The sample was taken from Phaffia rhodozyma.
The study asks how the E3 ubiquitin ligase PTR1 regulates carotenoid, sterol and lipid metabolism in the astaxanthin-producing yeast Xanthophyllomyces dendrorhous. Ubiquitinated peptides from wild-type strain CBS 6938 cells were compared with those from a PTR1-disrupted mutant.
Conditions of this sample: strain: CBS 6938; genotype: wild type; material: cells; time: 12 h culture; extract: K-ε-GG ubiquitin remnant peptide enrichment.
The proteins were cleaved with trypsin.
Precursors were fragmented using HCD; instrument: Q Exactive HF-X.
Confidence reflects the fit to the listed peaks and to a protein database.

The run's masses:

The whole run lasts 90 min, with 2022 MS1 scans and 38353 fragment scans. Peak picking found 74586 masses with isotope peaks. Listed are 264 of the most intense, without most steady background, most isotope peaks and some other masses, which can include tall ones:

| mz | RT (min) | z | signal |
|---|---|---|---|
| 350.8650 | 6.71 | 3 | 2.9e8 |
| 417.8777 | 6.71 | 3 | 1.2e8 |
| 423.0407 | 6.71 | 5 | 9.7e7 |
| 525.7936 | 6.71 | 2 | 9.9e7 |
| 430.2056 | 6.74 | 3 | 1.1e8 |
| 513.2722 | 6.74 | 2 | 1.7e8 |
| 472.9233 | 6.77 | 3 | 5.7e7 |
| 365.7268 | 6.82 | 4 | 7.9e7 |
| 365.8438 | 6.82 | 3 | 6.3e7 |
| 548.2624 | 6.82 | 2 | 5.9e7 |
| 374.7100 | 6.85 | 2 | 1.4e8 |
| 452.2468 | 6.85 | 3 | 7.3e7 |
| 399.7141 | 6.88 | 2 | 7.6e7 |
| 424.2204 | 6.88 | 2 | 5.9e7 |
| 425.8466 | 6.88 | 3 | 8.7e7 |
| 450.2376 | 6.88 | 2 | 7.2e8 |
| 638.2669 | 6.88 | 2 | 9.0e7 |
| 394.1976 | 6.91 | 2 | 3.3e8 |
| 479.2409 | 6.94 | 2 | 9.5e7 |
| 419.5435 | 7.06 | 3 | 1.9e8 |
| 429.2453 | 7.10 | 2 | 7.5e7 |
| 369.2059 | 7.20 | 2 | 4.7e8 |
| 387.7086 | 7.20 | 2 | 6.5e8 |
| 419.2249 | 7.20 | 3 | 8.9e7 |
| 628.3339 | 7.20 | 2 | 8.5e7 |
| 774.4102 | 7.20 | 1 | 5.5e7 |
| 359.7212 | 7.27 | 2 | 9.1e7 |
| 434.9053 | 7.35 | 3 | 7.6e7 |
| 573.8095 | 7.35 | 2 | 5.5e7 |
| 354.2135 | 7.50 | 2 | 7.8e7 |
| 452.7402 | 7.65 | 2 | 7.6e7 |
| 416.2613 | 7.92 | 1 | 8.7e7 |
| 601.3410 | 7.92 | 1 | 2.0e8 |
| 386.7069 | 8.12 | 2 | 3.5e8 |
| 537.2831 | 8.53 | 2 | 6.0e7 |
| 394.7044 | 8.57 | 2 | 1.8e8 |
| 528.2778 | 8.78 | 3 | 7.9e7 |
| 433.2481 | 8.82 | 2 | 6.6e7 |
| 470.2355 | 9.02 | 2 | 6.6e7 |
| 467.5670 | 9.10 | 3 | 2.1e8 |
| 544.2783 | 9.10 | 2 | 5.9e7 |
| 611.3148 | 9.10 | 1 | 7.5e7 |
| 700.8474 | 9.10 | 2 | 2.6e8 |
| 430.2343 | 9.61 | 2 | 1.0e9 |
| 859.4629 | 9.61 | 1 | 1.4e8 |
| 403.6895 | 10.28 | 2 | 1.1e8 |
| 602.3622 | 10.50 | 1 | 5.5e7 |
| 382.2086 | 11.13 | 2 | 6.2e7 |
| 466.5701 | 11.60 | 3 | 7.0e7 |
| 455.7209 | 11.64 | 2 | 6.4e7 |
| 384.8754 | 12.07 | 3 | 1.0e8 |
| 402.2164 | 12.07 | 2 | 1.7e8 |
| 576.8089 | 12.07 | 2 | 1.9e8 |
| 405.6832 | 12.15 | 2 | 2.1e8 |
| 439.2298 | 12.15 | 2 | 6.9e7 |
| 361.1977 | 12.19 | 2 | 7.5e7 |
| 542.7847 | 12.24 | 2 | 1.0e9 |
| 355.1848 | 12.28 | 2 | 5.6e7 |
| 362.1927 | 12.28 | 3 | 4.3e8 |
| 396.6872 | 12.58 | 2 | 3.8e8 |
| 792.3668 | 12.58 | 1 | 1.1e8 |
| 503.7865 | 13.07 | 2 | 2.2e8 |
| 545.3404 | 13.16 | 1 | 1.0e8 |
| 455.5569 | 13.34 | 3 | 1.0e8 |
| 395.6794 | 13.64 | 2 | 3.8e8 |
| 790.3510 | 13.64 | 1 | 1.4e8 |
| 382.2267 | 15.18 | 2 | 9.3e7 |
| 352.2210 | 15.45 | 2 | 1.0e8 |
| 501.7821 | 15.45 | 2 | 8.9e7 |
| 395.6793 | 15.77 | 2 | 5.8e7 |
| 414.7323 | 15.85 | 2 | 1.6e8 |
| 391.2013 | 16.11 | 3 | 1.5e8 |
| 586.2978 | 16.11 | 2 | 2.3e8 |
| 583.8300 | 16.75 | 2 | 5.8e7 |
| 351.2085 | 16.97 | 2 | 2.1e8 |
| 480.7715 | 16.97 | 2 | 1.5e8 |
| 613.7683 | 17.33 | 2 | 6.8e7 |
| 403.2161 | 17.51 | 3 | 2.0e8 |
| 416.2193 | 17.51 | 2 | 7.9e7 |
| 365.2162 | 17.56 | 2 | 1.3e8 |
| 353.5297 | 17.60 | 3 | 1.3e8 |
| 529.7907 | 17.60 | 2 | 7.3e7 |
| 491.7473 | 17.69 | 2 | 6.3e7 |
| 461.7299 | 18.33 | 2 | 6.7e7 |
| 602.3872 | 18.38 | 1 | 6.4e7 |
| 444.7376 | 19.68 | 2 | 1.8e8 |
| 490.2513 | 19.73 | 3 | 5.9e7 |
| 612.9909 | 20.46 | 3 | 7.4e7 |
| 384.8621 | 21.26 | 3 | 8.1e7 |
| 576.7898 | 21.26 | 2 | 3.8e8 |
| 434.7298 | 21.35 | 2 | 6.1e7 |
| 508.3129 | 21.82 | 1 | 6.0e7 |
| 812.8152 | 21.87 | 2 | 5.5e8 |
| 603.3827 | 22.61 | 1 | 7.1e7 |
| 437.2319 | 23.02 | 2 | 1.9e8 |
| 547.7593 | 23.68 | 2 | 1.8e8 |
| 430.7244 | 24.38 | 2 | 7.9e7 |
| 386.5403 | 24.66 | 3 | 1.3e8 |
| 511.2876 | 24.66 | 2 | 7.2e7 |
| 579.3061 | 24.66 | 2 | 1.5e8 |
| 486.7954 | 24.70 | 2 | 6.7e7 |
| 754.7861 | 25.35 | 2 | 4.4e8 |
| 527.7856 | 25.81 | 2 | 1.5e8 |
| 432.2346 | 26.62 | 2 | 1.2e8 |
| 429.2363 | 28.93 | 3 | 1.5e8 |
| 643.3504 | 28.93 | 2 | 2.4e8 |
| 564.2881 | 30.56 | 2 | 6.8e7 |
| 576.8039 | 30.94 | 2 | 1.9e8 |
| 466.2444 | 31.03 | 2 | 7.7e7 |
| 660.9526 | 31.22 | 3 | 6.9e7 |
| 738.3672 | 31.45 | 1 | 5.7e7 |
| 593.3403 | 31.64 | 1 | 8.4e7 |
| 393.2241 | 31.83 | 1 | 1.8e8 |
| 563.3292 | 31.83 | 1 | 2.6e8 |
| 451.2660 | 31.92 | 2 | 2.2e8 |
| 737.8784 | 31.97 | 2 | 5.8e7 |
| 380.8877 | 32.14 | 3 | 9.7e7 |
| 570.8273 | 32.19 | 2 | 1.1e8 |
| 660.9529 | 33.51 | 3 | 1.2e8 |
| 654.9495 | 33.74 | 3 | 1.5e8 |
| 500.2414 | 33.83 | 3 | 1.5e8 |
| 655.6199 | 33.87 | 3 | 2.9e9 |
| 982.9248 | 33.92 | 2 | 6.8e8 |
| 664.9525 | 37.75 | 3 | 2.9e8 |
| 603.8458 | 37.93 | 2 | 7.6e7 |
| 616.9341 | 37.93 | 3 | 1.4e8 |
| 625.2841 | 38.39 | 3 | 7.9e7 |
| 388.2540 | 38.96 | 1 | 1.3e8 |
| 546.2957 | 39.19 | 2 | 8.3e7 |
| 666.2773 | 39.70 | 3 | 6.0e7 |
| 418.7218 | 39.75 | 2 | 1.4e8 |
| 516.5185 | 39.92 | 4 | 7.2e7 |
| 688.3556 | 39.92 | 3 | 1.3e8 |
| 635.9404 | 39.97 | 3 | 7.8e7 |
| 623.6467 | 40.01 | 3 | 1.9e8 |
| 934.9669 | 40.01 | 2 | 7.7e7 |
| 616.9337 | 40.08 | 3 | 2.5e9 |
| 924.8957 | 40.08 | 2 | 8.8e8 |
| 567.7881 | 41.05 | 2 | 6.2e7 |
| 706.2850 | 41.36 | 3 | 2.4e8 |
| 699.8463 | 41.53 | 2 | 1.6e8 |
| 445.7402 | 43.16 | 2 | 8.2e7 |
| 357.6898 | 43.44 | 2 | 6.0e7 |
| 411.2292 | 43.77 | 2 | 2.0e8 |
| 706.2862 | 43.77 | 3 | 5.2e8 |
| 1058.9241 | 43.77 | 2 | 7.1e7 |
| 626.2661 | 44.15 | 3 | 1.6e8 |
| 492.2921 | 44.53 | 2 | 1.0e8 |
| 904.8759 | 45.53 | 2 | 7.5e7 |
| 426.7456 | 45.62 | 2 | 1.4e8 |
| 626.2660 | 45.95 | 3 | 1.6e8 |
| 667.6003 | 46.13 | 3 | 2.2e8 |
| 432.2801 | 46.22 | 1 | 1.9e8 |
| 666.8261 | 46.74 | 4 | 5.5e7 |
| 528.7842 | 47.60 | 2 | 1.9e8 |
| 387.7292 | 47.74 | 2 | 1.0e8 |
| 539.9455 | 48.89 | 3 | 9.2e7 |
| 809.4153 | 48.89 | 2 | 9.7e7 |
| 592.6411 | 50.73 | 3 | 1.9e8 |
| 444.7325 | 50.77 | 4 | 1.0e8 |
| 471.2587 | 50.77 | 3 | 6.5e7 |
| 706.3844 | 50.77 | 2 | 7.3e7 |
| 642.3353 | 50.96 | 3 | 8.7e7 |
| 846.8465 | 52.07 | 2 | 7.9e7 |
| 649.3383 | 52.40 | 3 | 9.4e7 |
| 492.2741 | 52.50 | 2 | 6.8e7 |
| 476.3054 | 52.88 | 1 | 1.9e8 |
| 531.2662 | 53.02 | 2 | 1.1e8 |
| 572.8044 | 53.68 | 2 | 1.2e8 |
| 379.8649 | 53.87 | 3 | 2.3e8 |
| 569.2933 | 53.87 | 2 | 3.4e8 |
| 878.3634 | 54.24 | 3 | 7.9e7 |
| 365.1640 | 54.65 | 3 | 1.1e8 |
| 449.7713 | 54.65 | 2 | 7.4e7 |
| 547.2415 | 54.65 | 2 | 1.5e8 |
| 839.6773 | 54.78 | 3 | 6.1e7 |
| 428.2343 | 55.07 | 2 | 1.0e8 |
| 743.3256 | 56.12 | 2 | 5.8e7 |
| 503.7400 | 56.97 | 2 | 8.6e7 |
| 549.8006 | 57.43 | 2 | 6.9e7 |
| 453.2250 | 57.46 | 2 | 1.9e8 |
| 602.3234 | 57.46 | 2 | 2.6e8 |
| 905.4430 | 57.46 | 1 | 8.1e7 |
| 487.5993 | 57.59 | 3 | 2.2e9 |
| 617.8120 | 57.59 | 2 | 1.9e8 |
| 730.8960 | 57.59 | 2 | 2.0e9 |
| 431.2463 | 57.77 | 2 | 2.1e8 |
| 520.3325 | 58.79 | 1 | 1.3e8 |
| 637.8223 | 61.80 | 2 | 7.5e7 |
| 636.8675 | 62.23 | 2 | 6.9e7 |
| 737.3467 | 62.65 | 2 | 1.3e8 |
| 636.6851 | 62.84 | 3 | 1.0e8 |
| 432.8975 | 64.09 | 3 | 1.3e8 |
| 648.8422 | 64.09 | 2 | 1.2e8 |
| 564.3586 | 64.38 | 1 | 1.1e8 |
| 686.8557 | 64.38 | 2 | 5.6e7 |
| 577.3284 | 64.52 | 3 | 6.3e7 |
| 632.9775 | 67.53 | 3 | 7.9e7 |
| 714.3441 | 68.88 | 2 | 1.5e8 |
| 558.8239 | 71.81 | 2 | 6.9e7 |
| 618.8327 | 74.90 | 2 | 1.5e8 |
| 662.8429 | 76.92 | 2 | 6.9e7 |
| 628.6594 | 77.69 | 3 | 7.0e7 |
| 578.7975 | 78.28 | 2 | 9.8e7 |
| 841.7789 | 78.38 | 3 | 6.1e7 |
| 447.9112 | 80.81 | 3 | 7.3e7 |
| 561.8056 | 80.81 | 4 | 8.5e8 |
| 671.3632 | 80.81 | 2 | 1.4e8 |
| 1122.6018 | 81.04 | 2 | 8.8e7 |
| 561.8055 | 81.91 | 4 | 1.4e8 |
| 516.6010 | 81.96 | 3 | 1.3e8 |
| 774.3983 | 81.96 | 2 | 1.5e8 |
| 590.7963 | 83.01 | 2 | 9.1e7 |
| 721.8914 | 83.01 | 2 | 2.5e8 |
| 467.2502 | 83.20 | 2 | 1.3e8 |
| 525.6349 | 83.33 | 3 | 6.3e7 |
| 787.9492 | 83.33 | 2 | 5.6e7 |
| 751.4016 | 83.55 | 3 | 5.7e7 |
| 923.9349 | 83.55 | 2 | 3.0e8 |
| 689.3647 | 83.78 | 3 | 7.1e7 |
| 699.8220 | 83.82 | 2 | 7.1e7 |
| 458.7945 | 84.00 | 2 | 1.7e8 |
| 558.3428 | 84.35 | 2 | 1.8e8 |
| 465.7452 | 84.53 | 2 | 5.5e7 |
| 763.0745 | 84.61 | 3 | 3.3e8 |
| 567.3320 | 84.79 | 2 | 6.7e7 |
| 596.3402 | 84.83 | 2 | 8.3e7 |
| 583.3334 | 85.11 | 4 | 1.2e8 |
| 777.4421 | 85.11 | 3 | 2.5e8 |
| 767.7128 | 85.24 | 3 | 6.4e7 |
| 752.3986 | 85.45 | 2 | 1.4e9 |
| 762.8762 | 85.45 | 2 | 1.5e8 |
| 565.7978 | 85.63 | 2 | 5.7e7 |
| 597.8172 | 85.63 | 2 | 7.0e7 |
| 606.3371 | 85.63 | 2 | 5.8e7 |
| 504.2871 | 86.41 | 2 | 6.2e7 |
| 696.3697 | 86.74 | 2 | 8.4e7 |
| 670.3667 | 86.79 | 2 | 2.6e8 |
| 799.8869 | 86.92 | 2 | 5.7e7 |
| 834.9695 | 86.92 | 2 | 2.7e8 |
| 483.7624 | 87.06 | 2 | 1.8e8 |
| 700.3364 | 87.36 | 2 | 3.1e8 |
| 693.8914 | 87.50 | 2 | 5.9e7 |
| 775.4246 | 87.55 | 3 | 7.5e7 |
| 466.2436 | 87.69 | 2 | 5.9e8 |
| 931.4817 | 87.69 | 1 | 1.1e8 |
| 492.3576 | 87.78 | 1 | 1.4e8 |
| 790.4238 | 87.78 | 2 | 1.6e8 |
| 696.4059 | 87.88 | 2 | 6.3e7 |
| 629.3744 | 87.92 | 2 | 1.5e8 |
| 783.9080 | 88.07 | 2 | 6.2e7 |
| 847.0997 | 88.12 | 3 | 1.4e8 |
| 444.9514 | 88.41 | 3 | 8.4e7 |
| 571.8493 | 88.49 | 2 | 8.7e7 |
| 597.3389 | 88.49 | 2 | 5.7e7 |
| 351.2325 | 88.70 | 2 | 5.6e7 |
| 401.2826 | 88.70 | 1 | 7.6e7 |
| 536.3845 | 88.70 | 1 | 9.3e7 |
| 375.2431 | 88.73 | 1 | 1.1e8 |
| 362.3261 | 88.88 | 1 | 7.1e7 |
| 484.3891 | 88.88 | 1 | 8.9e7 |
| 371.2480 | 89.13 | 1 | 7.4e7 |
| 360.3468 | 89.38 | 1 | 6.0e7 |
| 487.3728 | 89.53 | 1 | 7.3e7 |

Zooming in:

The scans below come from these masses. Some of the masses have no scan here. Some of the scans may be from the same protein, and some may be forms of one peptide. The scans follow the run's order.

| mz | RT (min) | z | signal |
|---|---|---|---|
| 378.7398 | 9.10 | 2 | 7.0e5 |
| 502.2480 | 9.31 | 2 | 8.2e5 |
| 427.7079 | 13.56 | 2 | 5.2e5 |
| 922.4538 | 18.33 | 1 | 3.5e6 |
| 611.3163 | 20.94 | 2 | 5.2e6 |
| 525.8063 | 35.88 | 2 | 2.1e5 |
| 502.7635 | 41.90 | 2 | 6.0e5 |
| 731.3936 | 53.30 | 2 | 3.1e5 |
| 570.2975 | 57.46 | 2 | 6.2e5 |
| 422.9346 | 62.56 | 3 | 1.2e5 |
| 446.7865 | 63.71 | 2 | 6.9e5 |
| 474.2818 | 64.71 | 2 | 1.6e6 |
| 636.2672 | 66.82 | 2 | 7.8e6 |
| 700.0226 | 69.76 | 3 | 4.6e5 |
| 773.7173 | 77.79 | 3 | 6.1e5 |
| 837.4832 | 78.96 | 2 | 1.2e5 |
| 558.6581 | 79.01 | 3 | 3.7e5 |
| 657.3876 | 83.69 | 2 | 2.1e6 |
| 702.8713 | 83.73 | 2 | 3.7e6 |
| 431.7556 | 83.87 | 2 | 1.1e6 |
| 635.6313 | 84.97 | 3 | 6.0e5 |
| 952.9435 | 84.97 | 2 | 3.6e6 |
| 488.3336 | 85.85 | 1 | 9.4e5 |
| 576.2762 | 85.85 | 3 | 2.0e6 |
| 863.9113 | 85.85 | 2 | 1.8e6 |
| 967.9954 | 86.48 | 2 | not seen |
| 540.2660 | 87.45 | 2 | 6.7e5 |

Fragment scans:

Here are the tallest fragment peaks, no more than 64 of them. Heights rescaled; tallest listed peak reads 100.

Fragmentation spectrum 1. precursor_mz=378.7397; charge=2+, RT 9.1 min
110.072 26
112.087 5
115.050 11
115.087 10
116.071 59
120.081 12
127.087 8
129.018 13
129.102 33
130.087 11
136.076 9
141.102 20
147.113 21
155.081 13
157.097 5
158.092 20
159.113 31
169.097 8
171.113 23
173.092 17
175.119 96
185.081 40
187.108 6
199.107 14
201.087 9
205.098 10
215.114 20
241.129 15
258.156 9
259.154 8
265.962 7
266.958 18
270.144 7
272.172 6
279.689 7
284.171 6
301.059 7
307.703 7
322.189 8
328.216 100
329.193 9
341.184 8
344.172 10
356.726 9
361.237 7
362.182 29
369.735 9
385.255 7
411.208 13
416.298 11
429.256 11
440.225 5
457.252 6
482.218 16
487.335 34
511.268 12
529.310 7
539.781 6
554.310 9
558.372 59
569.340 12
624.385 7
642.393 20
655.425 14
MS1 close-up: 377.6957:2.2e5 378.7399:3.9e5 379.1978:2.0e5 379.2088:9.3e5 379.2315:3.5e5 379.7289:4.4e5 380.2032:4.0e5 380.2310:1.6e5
Top candidate: TPAALKR
Estimated confidence: confident, 99%
Competing matches: nothing close
Fragment matches:
y1	175.119
y3	416.298
y4	487.335
y5	558.372
y5++	279.689
y6	655.425
y6++	328.216
b2	199.107
b3	270.144
b4	341.184
y1-NH3	158.092
a2	171.113
prec-H2O++	369.735
imm(R-NH3)	112.087

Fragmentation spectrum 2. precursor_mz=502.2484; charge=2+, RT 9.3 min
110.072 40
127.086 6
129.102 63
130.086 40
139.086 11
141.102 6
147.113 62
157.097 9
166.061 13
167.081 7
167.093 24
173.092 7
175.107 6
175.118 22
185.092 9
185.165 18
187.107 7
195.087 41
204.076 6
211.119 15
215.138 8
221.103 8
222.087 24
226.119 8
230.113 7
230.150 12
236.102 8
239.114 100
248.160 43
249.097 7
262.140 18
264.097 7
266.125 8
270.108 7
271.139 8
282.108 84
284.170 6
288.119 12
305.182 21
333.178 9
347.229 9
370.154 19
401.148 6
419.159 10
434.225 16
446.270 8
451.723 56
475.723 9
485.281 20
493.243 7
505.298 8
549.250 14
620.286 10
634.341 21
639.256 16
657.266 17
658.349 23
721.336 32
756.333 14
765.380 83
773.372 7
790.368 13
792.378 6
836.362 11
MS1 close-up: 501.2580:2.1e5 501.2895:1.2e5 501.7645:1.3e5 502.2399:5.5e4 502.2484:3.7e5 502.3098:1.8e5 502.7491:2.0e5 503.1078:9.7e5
Top candidate: THMESAVTK
Estimated confidence: confident, 99%
Competing matches: nothing close
Fragment matches:
y1	147.113
y2	248.160
y3	347.229
y5	505.298
y6	634.341
y7	765.380
y8++	451.723
b2	239.114
b3	370.154
b6	657.266
b7	756.333
y1-H2O	129.102
y1-NH3	130.086
y2-H2O	230.150
b2-H2O	221.103
b6-H2O	639.256
a2	211.119
prec-H2O++	493.243
internal ESA-H2O	270.108
internal ESA	288.119
internal MESA	419.159
imm(H)	110.072

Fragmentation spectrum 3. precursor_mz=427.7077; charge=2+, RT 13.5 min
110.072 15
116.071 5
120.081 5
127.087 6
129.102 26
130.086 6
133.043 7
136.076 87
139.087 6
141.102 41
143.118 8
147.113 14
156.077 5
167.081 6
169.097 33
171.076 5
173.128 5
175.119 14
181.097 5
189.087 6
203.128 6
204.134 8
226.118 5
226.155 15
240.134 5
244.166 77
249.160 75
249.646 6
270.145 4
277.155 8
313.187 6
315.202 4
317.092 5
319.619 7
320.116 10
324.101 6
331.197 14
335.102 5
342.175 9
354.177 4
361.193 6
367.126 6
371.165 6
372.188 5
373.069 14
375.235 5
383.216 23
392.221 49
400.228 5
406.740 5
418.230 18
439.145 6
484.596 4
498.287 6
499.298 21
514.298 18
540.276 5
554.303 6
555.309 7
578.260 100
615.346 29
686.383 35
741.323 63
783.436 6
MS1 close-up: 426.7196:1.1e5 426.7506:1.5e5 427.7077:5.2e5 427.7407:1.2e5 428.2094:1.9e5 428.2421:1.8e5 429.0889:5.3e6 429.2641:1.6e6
Top candidate: LYC[+57.0215]SSPK
Estimated confidence: confident, 99%
Competing matches: nothing close
Fragment matches:
y1	147.113
y2	244.166
y3	331.197
y4	418.230
y5	578.260
y6	741.323
y6++	371.165
b2	277.155
y1-H2O	129.102
y1-NH3	130.086
y2-H2O	226.155
y3-H2O	313.187
a2	249.160
internal C[+57.0215]SS-H2O	317.092
internal YC[+57.0215]	324.101
internal C[+57.0215]SS	335.102
imm(C(cam))	133.043
imm(Y)	136.076

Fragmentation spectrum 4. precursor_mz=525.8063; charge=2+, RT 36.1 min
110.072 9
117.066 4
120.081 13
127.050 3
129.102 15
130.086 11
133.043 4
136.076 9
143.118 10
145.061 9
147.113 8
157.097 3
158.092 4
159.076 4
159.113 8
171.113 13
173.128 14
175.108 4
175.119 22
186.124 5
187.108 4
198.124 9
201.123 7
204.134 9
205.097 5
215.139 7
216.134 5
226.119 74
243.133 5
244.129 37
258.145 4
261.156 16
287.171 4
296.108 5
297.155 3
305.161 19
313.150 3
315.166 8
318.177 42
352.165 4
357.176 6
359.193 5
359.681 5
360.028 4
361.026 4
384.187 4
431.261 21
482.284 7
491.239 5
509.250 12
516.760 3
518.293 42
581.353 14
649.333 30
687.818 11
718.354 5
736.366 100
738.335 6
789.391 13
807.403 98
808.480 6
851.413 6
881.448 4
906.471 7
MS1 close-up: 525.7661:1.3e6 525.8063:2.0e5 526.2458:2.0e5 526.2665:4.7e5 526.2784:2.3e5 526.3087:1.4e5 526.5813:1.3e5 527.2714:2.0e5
Top candidate: LENIVAVHR
Estimated confidence: probable, 90%
Competing matches: nothing close
Fragment matches:
y1	175.119
y4	482.284
y5	581.353
y7	808.480
b2	243.133
b3	357.176
y1-NH3	158.092
a2	215.139
imm(H)	110.072
Further peaks fit a co-eluting peptide: GSVASMSLGGGK [z=2] - b2 145.061, y1 147.113, y2 204.134, b3 244.129, y3 261.156, b4 315.166, y4 318.177, y5 431.261, y6 518.293, y7 649.333, y8 736.366, y9 807.403, y10 906.471

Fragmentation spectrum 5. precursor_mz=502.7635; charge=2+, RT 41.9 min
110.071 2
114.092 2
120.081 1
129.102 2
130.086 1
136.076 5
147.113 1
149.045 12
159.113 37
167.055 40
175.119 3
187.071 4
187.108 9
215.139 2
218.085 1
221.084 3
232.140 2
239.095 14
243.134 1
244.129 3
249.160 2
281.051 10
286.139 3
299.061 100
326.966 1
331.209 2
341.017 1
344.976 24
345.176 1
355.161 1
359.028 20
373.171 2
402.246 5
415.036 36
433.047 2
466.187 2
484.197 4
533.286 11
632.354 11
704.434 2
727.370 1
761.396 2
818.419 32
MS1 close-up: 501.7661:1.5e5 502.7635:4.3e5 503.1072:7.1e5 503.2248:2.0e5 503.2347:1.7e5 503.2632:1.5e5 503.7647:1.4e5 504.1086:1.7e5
Top candidate: SVGEVMAVGR
Estimated confidence: confident, 99%
Competing matches: nothing close
Fragment matches:
y1	175.119
y2	232.140
y3	331.209
y4	402.246
y5	533.286
y6	632.354
y7	761.396
y8	818.419
b2	187.108
b3	244.129
b4	373.171
b4-H2O	355.161
a2	159.113
a4	345.176
internal VGE	286.139

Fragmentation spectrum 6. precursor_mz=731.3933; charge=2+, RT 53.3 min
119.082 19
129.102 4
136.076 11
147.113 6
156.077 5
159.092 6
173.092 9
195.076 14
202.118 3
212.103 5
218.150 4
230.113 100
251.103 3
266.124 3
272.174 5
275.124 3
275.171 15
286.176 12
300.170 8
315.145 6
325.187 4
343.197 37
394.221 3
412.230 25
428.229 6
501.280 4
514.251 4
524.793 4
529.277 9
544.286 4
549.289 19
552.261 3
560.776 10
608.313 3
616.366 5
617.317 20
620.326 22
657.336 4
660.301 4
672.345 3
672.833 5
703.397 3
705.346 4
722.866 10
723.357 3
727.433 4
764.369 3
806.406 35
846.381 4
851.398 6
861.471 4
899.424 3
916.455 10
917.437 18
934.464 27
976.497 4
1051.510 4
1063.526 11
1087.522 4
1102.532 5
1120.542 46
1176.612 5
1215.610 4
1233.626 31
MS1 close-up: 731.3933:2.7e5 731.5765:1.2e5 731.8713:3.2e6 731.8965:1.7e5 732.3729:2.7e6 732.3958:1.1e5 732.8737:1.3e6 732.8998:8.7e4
Top candidate: TAILSDSASPSATIK
Estimated confidence: probable, 90%
Competing matches: nothing close
Fragment matches:
y1	147.113
y6	616.366
y7	703.397
y9	861.471
y10	976.497
y11	1063.526
y12	1176.612
b2	173.092
b3	286.176
y1-H2O	129.102
y7-H2O++	343.197

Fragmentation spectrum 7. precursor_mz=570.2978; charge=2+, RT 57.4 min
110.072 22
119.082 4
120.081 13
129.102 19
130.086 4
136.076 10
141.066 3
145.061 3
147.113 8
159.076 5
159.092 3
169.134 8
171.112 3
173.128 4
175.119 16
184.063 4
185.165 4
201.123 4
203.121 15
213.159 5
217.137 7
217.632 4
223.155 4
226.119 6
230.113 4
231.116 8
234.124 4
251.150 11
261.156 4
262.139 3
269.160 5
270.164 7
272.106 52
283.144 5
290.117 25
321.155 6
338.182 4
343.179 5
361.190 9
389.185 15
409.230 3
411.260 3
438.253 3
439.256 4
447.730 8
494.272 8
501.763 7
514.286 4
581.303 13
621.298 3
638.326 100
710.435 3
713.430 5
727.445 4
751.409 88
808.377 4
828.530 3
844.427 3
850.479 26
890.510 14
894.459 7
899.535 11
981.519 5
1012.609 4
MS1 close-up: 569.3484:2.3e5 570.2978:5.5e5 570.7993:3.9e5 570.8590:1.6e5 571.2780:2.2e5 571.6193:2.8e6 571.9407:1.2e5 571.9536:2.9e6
Top candidate: GTMVLGSGVYR
Estimated confidence: confident, 99%
Competing matches: nothing close
Fragment matches:
y1	175.119
y2	338.182
y4	494.272
y5	581.303
y6	638.326
y7	751.409
y8	850.479
y9	981.519
b2	159.076
b3	290.117
b4	389.185
y2-NH3	321.155
y6-NH3	621.298
b2-H2O	141.066
b3-H2O	272.106
a4	361.190
internal GS	145.061
internal LG	171.112
internal VL-CO	185.165
internal MV-CO	203.121
internal VL	213.159
internal MV	231.116
imm(Y)	136.076

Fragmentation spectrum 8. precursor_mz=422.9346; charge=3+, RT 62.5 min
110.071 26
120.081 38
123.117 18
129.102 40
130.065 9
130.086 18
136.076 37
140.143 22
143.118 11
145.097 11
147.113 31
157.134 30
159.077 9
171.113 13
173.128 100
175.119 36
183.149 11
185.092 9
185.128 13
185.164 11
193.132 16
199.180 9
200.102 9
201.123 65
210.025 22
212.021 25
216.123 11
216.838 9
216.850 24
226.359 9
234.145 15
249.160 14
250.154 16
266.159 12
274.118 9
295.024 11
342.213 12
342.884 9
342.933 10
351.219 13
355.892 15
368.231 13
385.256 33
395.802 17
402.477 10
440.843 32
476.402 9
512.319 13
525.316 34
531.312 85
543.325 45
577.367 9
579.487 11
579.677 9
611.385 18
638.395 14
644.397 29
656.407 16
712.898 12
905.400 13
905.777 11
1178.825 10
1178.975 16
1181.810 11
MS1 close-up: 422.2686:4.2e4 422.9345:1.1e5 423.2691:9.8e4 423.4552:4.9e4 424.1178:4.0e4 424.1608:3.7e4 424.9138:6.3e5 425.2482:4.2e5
Top candidate: LGVK[+114.0429]VLGTPIR
Estimated confidence: confident, 99%
Competing matches: nothing close
Fragment matches:
y1	175.119
y3	385.256
y3++	193.132
y5	543.325
y6	656.407
b2	171.113
b4	512.319
b5	611.385
y3-NH3	368.231
y5-H2O	525.316
y6-H2O	638.395
a2	143.118

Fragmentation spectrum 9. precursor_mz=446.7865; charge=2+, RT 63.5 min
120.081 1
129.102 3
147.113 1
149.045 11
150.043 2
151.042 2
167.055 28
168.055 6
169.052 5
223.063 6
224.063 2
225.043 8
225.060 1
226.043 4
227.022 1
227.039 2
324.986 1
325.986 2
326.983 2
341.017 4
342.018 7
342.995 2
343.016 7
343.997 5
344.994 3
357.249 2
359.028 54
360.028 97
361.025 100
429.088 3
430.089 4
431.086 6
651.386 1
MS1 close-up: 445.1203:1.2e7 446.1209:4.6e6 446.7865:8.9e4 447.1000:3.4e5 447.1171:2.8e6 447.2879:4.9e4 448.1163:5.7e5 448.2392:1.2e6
Top candidate: KIFFPLK
Estimated confidence: probable, 90%
Competing matches: nothing close
Fragment matches:
y1	147.113
y3	357.249
y5	651.386
y1-H2O	129.102
imm(F)	120.081

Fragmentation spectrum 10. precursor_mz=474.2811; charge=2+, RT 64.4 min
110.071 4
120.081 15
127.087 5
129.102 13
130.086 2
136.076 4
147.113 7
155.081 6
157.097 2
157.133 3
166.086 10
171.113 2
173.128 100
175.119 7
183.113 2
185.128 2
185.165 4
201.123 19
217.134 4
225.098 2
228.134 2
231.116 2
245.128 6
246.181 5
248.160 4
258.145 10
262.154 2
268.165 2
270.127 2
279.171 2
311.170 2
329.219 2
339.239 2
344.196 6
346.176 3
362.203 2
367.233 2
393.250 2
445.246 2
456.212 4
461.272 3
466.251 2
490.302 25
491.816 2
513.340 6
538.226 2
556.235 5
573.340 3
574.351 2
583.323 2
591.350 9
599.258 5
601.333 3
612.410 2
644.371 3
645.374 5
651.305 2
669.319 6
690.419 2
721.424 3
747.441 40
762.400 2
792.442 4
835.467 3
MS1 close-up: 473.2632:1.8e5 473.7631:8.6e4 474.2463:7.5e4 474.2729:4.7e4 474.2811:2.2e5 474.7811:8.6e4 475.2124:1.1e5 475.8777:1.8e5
Top candidate: SLGVTPFVK
Estimated confidence: confident, 99%
Competing matches: nothing close
Fragment matches:
y1	147.113
y2	246.181
y3	393.250
y4	490.302
y5	591.350
y6	690.419
y7	747.441
b2	201.123
b3	258.145
y1-H2O	129.102
y1-NH3	130.086
y5-H2O	573.340
b2-H2O	183.113
a2	173.128
internal GV	157.097
internal LG	171.113
internal PF-CO	217.134
internal PF	245.128
internal PFV	344.196
internal TPF	346.176
internal VTPF	445.246
imm(F)	120.081

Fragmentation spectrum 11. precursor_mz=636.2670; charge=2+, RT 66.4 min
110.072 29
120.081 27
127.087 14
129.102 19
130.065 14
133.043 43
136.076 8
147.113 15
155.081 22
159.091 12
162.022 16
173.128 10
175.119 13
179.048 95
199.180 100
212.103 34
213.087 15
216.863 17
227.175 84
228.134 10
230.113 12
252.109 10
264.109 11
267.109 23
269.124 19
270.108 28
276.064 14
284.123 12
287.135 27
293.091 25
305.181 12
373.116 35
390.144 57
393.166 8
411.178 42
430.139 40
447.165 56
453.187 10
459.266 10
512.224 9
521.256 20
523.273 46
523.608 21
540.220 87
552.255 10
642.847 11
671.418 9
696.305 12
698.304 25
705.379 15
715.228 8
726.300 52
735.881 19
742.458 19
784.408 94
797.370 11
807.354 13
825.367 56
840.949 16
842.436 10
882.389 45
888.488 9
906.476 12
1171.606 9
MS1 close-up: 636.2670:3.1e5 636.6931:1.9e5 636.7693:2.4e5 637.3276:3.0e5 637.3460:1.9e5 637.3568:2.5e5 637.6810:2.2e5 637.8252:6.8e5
Top candidate: SWHEWVGPNC[+57.0215]
Estimated confidence: confident, 99%
Competing matches: nothing close
Fragment matches:
y1	179.048
y2	293.091
y3	390.144
y4	447.165
b3	411.178
b4	540.220
b5	726.300
b6	825.367
b7	882.389
y2-NH3	276.064
y3-NH3	373.116
y4-NH3	430.139
b3-H2O	393.166
b6-H2O	807.354
a4	512.224
a5	698.304
a6	797.370
internal GPN	269.124
internal WHE	453.187
internal HEWV	552.255
imm(H)	110.072
imm(C(cam))	133.043
imm(W)	159.091

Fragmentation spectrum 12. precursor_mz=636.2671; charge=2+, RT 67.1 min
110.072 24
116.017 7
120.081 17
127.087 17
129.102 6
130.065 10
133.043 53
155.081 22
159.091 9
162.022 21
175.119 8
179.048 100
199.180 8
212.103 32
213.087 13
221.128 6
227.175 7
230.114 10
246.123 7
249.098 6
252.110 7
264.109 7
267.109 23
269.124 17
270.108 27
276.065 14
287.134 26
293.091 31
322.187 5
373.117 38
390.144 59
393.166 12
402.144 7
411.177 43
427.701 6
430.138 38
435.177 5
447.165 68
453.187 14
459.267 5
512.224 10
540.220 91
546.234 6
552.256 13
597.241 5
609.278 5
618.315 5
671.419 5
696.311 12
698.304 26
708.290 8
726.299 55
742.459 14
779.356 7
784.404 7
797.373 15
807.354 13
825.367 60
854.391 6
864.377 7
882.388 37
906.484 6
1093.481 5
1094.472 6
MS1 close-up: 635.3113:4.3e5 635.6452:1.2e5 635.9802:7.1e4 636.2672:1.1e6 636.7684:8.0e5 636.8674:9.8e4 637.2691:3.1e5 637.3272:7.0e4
The same precursor as scan 11. Recurring here: that scan's b4, b5, b6, b7, y1, y2, y3 and y4.
Top candidate: SWHEWVGPNC[+57.0215]
Estimated confidence: confident, 99%
Competing matches: nothing close
Fragment matches:
y1	179.048
y2	293.091
y3	390.144
y4	447.165
y5	546.234
b3	411.177
b4	540.220
b5	726.299
b6	825.367
b7	882.388
b9	1093.481
y2-NH3	276.065
y3-NH3	373.117
y4-NH3	430.138
b3-H2O	393.166
b5-H2O	708.290
b6-H2O	807.354
b7-H2O	864.377
a2	246.123
a4	512.224
a5	698.304
a6	797.373
a7	854.391
internal GP-CO	127.087
internal GP	155.081
internal PN	212.103
internal HE-H2O	249.098
internal HE	267.109
internal GPN	269.124
internal WHE-H2O	435.177
internal WHE	453.187
internal HEWV	552.256
imm(H)	110.072
imm(C(cam))	133.043
imm(W)	159.091

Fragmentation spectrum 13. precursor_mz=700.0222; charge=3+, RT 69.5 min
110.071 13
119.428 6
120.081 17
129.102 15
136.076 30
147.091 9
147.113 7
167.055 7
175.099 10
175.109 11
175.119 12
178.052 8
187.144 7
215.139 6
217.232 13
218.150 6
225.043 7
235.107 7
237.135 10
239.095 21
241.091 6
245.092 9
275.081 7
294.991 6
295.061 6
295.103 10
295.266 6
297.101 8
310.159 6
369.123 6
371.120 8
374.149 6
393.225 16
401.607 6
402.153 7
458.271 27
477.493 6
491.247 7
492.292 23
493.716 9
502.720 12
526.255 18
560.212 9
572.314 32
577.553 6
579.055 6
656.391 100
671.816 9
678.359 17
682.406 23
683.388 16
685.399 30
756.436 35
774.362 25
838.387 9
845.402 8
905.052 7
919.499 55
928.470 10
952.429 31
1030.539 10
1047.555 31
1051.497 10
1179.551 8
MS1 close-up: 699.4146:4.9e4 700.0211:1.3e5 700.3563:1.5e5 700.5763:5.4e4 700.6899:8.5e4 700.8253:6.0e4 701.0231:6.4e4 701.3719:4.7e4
Top candidate: HVGVVGEC[+57.0215]NVQYALNPVSR
Estimated confidence: confident, 99%
Competing matches: nothing close
Fragment matches:
y1	175.119
y4	458.271
y5	572.314
y6	685.399
y7	756.436
y8	919.499
y9	1047.555
b2	237.135
b4	393.225
b5	492.292
b7	678.359
b8	838.387
b9	952.429
b10	1051.497
b10++	526.255
b11	1179.551
b12++	671.816
y9-NH3	1030.539
internal YA	235.107
internal C[+57.0215]N	275.081
internal C[+57.0215]NV	374.149
imm(H)	110.071
imm(Y)	136.076

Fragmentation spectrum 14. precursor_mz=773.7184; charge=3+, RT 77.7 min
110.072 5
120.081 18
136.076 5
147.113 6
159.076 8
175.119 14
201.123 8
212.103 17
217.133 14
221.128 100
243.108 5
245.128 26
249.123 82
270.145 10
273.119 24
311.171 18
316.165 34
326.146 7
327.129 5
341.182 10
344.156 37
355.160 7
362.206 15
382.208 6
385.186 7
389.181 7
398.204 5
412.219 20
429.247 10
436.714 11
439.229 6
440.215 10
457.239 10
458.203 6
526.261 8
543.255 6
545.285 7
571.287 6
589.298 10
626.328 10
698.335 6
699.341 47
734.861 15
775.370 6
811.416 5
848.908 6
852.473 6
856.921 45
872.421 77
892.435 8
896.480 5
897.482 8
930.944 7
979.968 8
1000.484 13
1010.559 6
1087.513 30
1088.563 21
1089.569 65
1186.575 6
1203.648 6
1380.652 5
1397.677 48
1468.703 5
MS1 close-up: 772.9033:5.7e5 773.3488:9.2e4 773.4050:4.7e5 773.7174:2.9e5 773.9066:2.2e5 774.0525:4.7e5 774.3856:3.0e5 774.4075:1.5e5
Top candidate: TFLSSAPFAPNVSQPTSSTSHR
Estimated confidence: confident, 99%
Competing matches: nothing close
Fragment matches:
y1	175.119
y7	775.370
y8	872.421
y8++	436.714
y9	1000.484
y10	1087.513
y11	1186.575
y13	1397.677
y13++	699.341
y14	1468.703
y14++	734.861
y16++	856.921
y17++	892.435
b2	249.123
b3	362.206
y13-NH3	1380.652
b6-H2O	589.298
a2	221.128
internal LS	201.123
internal PN	212.103
internal PF-CO	217.133
internal PF	245.128
internal PNV	311.171
internal APF	316.165
internal TSH	326.146
internal APNV	382.208
internal PNVS	398.204
internal VSQP	412.219
internal PNVSQ	526.261
internal PFAPNV	626.328
imm(H)	110.072
imm(F)	120.081
Further peaks fit a co-eluting peptide: TGNALPQETIEIMK [z=2] - y1 147.113, b2 159.076, b3 273.119, b4 344.156, b5 457.239, y9 1088.563

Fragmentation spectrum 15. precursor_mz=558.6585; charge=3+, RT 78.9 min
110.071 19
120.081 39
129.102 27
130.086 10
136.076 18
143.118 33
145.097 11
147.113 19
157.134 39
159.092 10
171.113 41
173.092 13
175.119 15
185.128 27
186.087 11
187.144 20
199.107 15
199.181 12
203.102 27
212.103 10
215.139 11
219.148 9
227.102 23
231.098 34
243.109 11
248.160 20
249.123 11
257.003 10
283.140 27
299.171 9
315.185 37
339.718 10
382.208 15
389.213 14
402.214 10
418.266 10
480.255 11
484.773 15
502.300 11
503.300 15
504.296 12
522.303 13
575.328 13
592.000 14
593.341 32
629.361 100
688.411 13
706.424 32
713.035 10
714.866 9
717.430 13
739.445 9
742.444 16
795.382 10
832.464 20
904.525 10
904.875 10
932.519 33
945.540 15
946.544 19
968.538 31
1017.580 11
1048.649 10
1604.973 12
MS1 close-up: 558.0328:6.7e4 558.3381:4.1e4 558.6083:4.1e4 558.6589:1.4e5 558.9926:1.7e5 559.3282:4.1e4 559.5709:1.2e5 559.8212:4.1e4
Top candidate: IALGHTLPELPNAVTK
Estimated confidence: confident, 99%
Competing matches: nothing close
Fragment matches:
y1	147.113
y2	248.160
y4	418.266
y6	629.361
y6++	315.185
y7	742.444
y9	968.538
y9++	484.773
b2	185.128
b6	593.341
b7	706.424
b9	932.519
y1-H2O	129.102
y1-NH3	130.086
b6-H2O	575.328
b7-H2O	688.411
a2	157.134
a9	904.525
internal PNA	283.140
internal PNAV	382.208
imm(H)	110.071

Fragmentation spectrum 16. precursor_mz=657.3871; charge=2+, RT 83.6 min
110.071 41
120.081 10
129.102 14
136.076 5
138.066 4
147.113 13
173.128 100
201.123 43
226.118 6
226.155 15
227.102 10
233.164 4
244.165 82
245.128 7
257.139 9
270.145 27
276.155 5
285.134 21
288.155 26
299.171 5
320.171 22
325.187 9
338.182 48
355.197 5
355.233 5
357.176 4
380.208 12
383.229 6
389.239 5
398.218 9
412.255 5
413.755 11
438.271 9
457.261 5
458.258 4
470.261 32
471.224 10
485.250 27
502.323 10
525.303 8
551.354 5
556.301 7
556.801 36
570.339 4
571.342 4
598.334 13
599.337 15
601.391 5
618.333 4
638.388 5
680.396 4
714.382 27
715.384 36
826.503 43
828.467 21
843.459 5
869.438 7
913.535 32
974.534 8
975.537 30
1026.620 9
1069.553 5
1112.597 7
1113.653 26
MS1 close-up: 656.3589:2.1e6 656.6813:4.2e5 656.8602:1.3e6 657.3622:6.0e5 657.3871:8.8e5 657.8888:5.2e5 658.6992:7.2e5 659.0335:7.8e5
Top candidate: SLSLSPQVLIEK
Estimated confidence: confident, 99%
Competing matches: nothing close
Fragment matches:
y1	147.113
y2	276.155
y3	389.239
y4	502.323
y5	601.391
y7	826.503
y7++	413.755
y8	913.535
y9	1026.620
y10	1113.653
b2	201.123
b3	288.155
y1-H2O	129.102
b3-H2O	270.145
b4-H2O	383.229
b5-H2O	470.261
a2	173.128
internal PQV	325.187
internal PQVL	438.271
internal PQVLI	551.354
internal PQVLIE	680.396

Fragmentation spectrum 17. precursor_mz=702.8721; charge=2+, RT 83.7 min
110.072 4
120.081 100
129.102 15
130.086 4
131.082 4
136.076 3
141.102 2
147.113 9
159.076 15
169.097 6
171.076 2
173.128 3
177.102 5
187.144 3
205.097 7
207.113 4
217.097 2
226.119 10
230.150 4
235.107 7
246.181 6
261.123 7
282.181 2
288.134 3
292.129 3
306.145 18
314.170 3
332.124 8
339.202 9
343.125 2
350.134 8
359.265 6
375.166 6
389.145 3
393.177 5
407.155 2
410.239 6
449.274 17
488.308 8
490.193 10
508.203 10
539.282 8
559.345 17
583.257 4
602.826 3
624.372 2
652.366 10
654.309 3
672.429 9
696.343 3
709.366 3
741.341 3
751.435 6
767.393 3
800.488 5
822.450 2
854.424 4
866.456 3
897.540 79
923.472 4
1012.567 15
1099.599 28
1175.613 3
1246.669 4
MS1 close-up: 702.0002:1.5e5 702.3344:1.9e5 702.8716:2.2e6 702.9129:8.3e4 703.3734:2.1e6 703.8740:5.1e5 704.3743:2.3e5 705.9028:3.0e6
Top candidate: TGFSDPQIAELVK
Estimated confidence: confident, 99%
Competing matches: nothing close
Fragment matches:
y1	147.113
y2	246.181
y3	359.265
y4	488.308
y5	559.345
y6	672.429
y7	800.488
y8	897.540
y8++	449.274
y9	1012.567
y10	1099.599
y11	1246.669
b2	159.076
b3	306.145
b4	393.177
b5	508.203
y1-H2O	129.102
y1-NH3	130.086
b3-H2O	288.134
b4-H2O	375.166
b5-H2O	490.193
a2	131.082
internal GF-CO	177.102
internal GF	205.097
internal FS-CO	207.113
internal FS-H2O	217.097
internal PQ	226.119
internal FS	235.107
internal GFS	292.129
internal IAE	314.170
internal FSD-H2O	332.124
internal PQI	339.202
internal FSD	350.134
internal GFSD	407.155
internal PQIA	410.239
internal PQIAE	539.282
internal PQIAEL	652.366
imm(F)	120.081

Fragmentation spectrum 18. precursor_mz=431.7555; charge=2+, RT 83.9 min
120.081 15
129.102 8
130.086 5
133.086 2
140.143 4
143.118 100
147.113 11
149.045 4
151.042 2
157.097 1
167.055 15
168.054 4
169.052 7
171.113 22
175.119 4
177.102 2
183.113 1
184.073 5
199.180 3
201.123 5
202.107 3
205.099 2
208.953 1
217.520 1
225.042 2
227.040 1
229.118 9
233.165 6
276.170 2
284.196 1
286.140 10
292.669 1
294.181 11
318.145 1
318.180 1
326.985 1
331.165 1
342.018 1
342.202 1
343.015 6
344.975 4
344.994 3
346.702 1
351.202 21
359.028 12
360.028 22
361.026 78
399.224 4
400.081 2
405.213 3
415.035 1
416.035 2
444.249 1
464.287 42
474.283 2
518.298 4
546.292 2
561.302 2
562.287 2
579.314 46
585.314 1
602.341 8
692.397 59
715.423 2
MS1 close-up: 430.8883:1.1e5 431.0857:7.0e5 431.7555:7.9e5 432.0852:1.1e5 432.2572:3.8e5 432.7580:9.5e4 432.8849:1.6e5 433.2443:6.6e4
Top candidate: GLIDLGFK
Estimated confidence: confident, 99%
Competing matches: nothing close
Fragment matches:
y1	147.113
y2	294.181
y3	351.202
y4	464.287
y5	579.314
y6	692.397
y6++	346.702
b2	171.113
b3	284.196
b4	399.224
y1-H2O	129.102
y1-NH3	130.086
y2-H2O	276.170
y5-H2O	561.302
y5-NH3	562.287
a2	143.118
internal GF-CO	177.102
internal ID-CO	201.123
internal GF	205.099
internal ID	229.118
internal DLG	286.140
internal LGF	318.180
internal LID	342.202
imm(F)	120.081

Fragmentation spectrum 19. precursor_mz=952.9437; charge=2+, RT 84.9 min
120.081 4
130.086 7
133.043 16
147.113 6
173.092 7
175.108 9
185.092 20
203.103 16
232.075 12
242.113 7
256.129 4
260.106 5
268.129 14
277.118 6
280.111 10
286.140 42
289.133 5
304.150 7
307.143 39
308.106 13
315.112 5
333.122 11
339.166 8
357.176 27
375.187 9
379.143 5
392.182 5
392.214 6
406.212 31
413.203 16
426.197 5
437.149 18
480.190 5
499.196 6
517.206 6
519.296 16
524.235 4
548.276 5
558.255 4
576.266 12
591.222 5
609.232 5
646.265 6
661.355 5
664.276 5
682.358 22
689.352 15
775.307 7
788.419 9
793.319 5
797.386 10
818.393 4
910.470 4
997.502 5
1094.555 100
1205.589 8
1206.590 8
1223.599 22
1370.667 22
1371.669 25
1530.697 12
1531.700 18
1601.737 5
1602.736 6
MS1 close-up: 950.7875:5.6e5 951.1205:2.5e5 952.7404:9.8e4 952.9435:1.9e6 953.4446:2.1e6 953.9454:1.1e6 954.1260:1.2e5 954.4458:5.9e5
Top candidate: TTTAC[+57.0215]FEPSLDYIVC[+57.0215]K
Estimated confidence: confident, 99%
Competing matches: nothing close
Fragment matches:
y1	147.113
y2	307.143
y3	406.212
y4	519.296
y5	682.358
y6	797.386
y7	910.470
y8	997.502
y9	1094.555
y10	1223.599
y11	1370.667
y12	1530.697
y13	1601.737
b2	203.103
b3	304.150
b4	375.187
y1-NH3	130.086
y2-H2O	289.133
y10-H2O	1205.589
b2-H2O	185.092
b3-H2O	286.140
b4-H2O	357.176
b5-H2O	517.206
b6-H2O	664.276
b7-H2O	793.319
a2	175.108
internal TA	173.092
internal AC[+57.0215]	232.075
internal VC[+57.0215]	260.106
internal FE	277.118
internal C[+57.0215]F-CO	280.111
internal C[+57.0215]F	308.106
internal TAC[+57.0215]-H2O	315.112
internal TAC[+57.0215]	333.122
internal AC[+57.0215]F	379.143
internal LDY	392.182
internal PSLD	413.203
internal C[+57.0215]FE	437.149
internal TAC[+57.0215]F	480.190
internal PSLDY	576.266
internal PSLDYI	689.352
imm(F)	120.081
imm(C(cam))	133.043
y10-H2O isotope	1206.590
y11 isotope	1371.669
y12 isotope	1531.700
y13 isotope	1602.736

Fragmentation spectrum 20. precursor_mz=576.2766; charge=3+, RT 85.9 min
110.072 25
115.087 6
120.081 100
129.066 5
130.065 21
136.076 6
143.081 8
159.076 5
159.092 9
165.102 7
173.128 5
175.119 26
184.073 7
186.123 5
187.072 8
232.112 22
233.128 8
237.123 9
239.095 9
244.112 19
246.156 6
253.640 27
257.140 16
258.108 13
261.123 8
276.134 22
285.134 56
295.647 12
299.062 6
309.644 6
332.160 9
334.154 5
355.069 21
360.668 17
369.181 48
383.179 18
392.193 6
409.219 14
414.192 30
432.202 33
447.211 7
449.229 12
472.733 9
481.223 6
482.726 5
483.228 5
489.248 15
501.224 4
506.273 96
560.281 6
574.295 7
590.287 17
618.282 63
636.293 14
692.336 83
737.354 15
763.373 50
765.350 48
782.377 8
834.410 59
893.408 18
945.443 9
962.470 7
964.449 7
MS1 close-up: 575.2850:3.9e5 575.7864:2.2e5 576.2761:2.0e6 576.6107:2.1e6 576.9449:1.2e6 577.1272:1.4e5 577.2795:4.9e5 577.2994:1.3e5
Top candidate: HFFWFQAADAPYAR
Estimated confidence: confident, 99%
Competing matches: nothing close
Fragment matches:
y1	175.119
y2	246.156
y3	409.219
y4	506.273
y4++	253.640
y6	692.336
y7	763.373
y8	834.410
y9	962.470
b2	285.134
b3	432.202
b4	618.282
b4++	309.644
b5	765.350
b5++	383.179
b6	893.408
b6++	447.211
b7	964.449
b7++	482.726
y3-NH3	392.193
y4-NH3	489.248
y5-NH3	560.281
y9-NH3	945.443
y9-H2O++	472.733
b3-H2O	414.192
a2	257.140
a4	590.287
a5	737.354
internal AA-CO	115.087
internal AA	143.081
internal AD-CO	159.076
internal AD	187.072
internal PY-CO	233.128
internal AAD	258.108
internal PY	261.123
internal FQ	276.134
internal APY	332.160
internal FW	334.154
internal FFW	481.223
imm(H)	110.072
imm(F)	120.081
imm(Y)	136.076
imm(W)	159.092
b7++ isotope	483.228

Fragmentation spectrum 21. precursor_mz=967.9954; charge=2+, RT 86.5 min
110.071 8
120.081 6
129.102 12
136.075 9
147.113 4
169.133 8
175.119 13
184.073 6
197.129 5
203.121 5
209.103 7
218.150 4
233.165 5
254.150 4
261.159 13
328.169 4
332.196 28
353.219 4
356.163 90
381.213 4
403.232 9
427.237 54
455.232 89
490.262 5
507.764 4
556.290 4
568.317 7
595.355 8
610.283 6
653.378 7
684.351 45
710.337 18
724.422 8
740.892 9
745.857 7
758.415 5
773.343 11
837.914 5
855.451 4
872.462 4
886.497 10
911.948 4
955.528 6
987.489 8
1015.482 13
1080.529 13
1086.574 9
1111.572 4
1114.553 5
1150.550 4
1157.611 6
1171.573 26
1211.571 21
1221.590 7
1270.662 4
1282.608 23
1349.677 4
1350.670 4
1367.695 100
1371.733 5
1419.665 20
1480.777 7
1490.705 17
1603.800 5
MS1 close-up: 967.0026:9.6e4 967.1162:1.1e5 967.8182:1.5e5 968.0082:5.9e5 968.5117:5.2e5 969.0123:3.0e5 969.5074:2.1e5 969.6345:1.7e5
Top candidate: LFAIAHAMLNEAYTVDR
Estimated confidence: confident, 99%
Competing matches: nothing close
Fragment matches:
y1	175.119
y4	490.262
y9	1080.529
y10	1211.571
y11	1282.608
y12	1419.665
y12++	710.337
y13	1490.705
y13++	745.857
y14	1603.800
y15++	837.914
b2	261.159
b3	332.196
b6	653.378
b8	855.451
a2	233.165
internal FAIA	403.232
imm(H)	110.071
imm(F)	120.081
imm(Y)	136.075

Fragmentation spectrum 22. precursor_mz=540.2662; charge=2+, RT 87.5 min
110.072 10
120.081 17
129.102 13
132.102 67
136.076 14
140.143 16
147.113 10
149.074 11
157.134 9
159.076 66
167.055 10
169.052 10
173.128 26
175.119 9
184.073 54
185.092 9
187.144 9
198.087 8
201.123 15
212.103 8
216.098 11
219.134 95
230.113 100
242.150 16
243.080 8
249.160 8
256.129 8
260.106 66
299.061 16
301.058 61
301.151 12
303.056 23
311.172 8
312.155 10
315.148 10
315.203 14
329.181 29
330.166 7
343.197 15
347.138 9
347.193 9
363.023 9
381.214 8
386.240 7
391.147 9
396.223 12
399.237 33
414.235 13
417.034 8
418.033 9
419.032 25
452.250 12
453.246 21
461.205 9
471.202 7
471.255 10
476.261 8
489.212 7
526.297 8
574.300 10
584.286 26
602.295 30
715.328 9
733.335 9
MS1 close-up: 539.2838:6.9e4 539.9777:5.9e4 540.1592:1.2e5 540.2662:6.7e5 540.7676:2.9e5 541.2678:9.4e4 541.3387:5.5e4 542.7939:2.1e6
Top candidate: TGALAGMMQSL
Estimated confidence: confident, 99%
Competing matches: nothing close
Fragment matches:
y1	132.102
y2	219.134
y3	347.193
b2	159.076
b3	230.113
b4	343.197
b5	414.235
b6	471.255
b7	602.295
b8	733.335
y2-H2O	201.123
y3-H2O	329.181
y3-NH3	330.166
y4-NH3	461.205
b3-H2O	212.103
b5-H2O	396.223
b6-H2O	453.246
b7-H2O	584.286
b8-H2O	715.328
a4	315.203
a5	386.240
a7	574.300
internal QS-H2O	198.087
internal QS	216.098
internal GAL	242.150
internal MQ	260.106
internal MQS	347.138
internal MMQ	391.147

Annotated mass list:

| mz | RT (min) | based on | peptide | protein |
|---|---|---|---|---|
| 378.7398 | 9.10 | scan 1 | TPAALKR | Nuclear protein export factor (A0A0F7SMZ2) |
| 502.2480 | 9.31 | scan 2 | THMESAVTK | Bud site selection protein 6, fungi (A0A0F7SPI0) |
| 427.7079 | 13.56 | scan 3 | LYC[+57.0215]SSPK | Ammonium-dependent carbamoyl phosphate synthetase (A0A0F7ST74) |
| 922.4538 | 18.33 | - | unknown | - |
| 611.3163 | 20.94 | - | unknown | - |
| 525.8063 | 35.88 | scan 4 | LENIVAVHR | Ammonium-dependent carbamoyl phosphate synthetase (A0A0F7ST74) |
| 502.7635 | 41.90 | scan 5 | SVGEVMAVGR | Ammonium-dependent carbamoyl phosphate synthetase (A0A0F7ST74) |
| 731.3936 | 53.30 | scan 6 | TAILSDSASPSATIK | Bud site selection protein 6, fungi (A0A0F7SPI0) |
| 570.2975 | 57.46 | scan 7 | GTMVLGSGVYR | Ammonium-dependent carbamoyl phosphate synthetase (A0A0F7ST74) |
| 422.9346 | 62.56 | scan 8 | LGVK[+114.0429]VLGTPIR | Ammonium-dependent carbamoyl phosphate synthetase (A0A0F7ST74) |
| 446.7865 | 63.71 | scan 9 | KIFFPLK | Ammonium-dependent carbamoyl phosphate synthetase (A0A0F7ST74) |
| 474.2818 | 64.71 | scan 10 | SLGVTPFVK | Ammonium-dependent carbamoyl phosphate synthetase (A0A0F7ST74) |
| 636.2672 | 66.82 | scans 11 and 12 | SWHEWVGPNC[+57.0215] | Ammonium-dependent carbamoyl phosphate synthetase (A0A0F7ST74) |
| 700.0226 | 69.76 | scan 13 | HVGVVGEC[+57.0215]NVQYALNPVSR | Ammonium-dependent carbamoyl phosphate synthetase (A0A0F7ST74) |
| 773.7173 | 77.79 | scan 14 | TFLSSAPFAPNVSQPTSSTSHR | Nuclear protein export factor (A0A0F7SMZ2) |
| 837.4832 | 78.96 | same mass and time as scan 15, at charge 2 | IALGHTLPELPNAVTK | Ammonium-dependent carbamoyl phosphate synthetase (A0A0F7ST74) |
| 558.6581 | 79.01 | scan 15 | IALGHTLPELPNAVTK | Ammonium-dependent carbamoyl phosphate synthetase (A0A0F7ST74) |
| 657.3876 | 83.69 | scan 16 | SLSLSPQVLIEK | Ammonium-dependent carbamoyl phosphate synthetase (A0A0F7ST74) |
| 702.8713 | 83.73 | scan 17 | TGFSDPQIAELVK | Ammonium-dependent carbamoyl phosphate synthetase (A0A0F7ST74) |
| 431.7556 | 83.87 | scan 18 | GLIDLGFK | Ammonium-dependent carbamoyl phosphate synthetase (A0A0F7ST74) |
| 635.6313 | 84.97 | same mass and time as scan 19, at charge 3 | TTTAC[+57.0215]FEPSLDYIVC[+57.0215]K | Ammonium-dependent carbamoyl phosphate synthetase (A0A0F7ST74) |
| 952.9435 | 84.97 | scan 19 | TTTAC[+57.0215]FEPSLDYIVC[+57.0215]K | Ammonium-dependent carbamoyl phosphate synthetase (A0A0F7ST74) |
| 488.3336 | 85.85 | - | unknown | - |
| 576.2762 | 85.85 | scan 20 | HFFWFQAADAPYAR | Nuclear protein export factor (A0A0F7SMZ2) |
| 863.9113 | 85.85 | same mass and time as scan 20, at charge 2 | HFFWFQAADAPYAR | Nuclear protein export factor (A0A0F7SMZ2) |
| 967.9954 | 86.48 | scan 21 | LFAIAHAMLNEAYTVDR | Ammonium-dependent carbamoyl phosphate synthetase (A0A0F7ST74) |
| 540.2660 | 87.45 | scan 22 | TGALAGMMQSL | Nuclear protein export factor (A0A0F7SMZ2) |

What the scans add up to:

- Scans 1, 14, 20 and 22: 4 peptides of Nuclear protein export factor (A0A0F7SMZ2, Phaffia rhodozyma). These scans cover residues 245-251, 756-777, 1117-1130 and 1282-1292 of its 1328 residues.
- Scans 2 and 6: 2 peptides of Bud site selection protein 6, fungi (A0A0F7SPI0, Phaffia rhodozyma). These scans cover residues 32-40 and 903-917 of its 1303 residues.
- Scans 3, 4, 5, 7, 8, 9, 10, 11, 12, 13, 15, 16, 17, 18, 19 and 21: 15 peptides of Ammonium-dependent carbamoyl phosphate synthetase (A0A0F7ST74, Phaffia rhodozyma). These scans cover residues 182-192, 266-277, 343-361, 394-425, 447-456, 497-513, 528-536, 557-569, 581-589, 622-632, 1031-1045, 1060-1066 and 1149-1158 of its 1158 residues.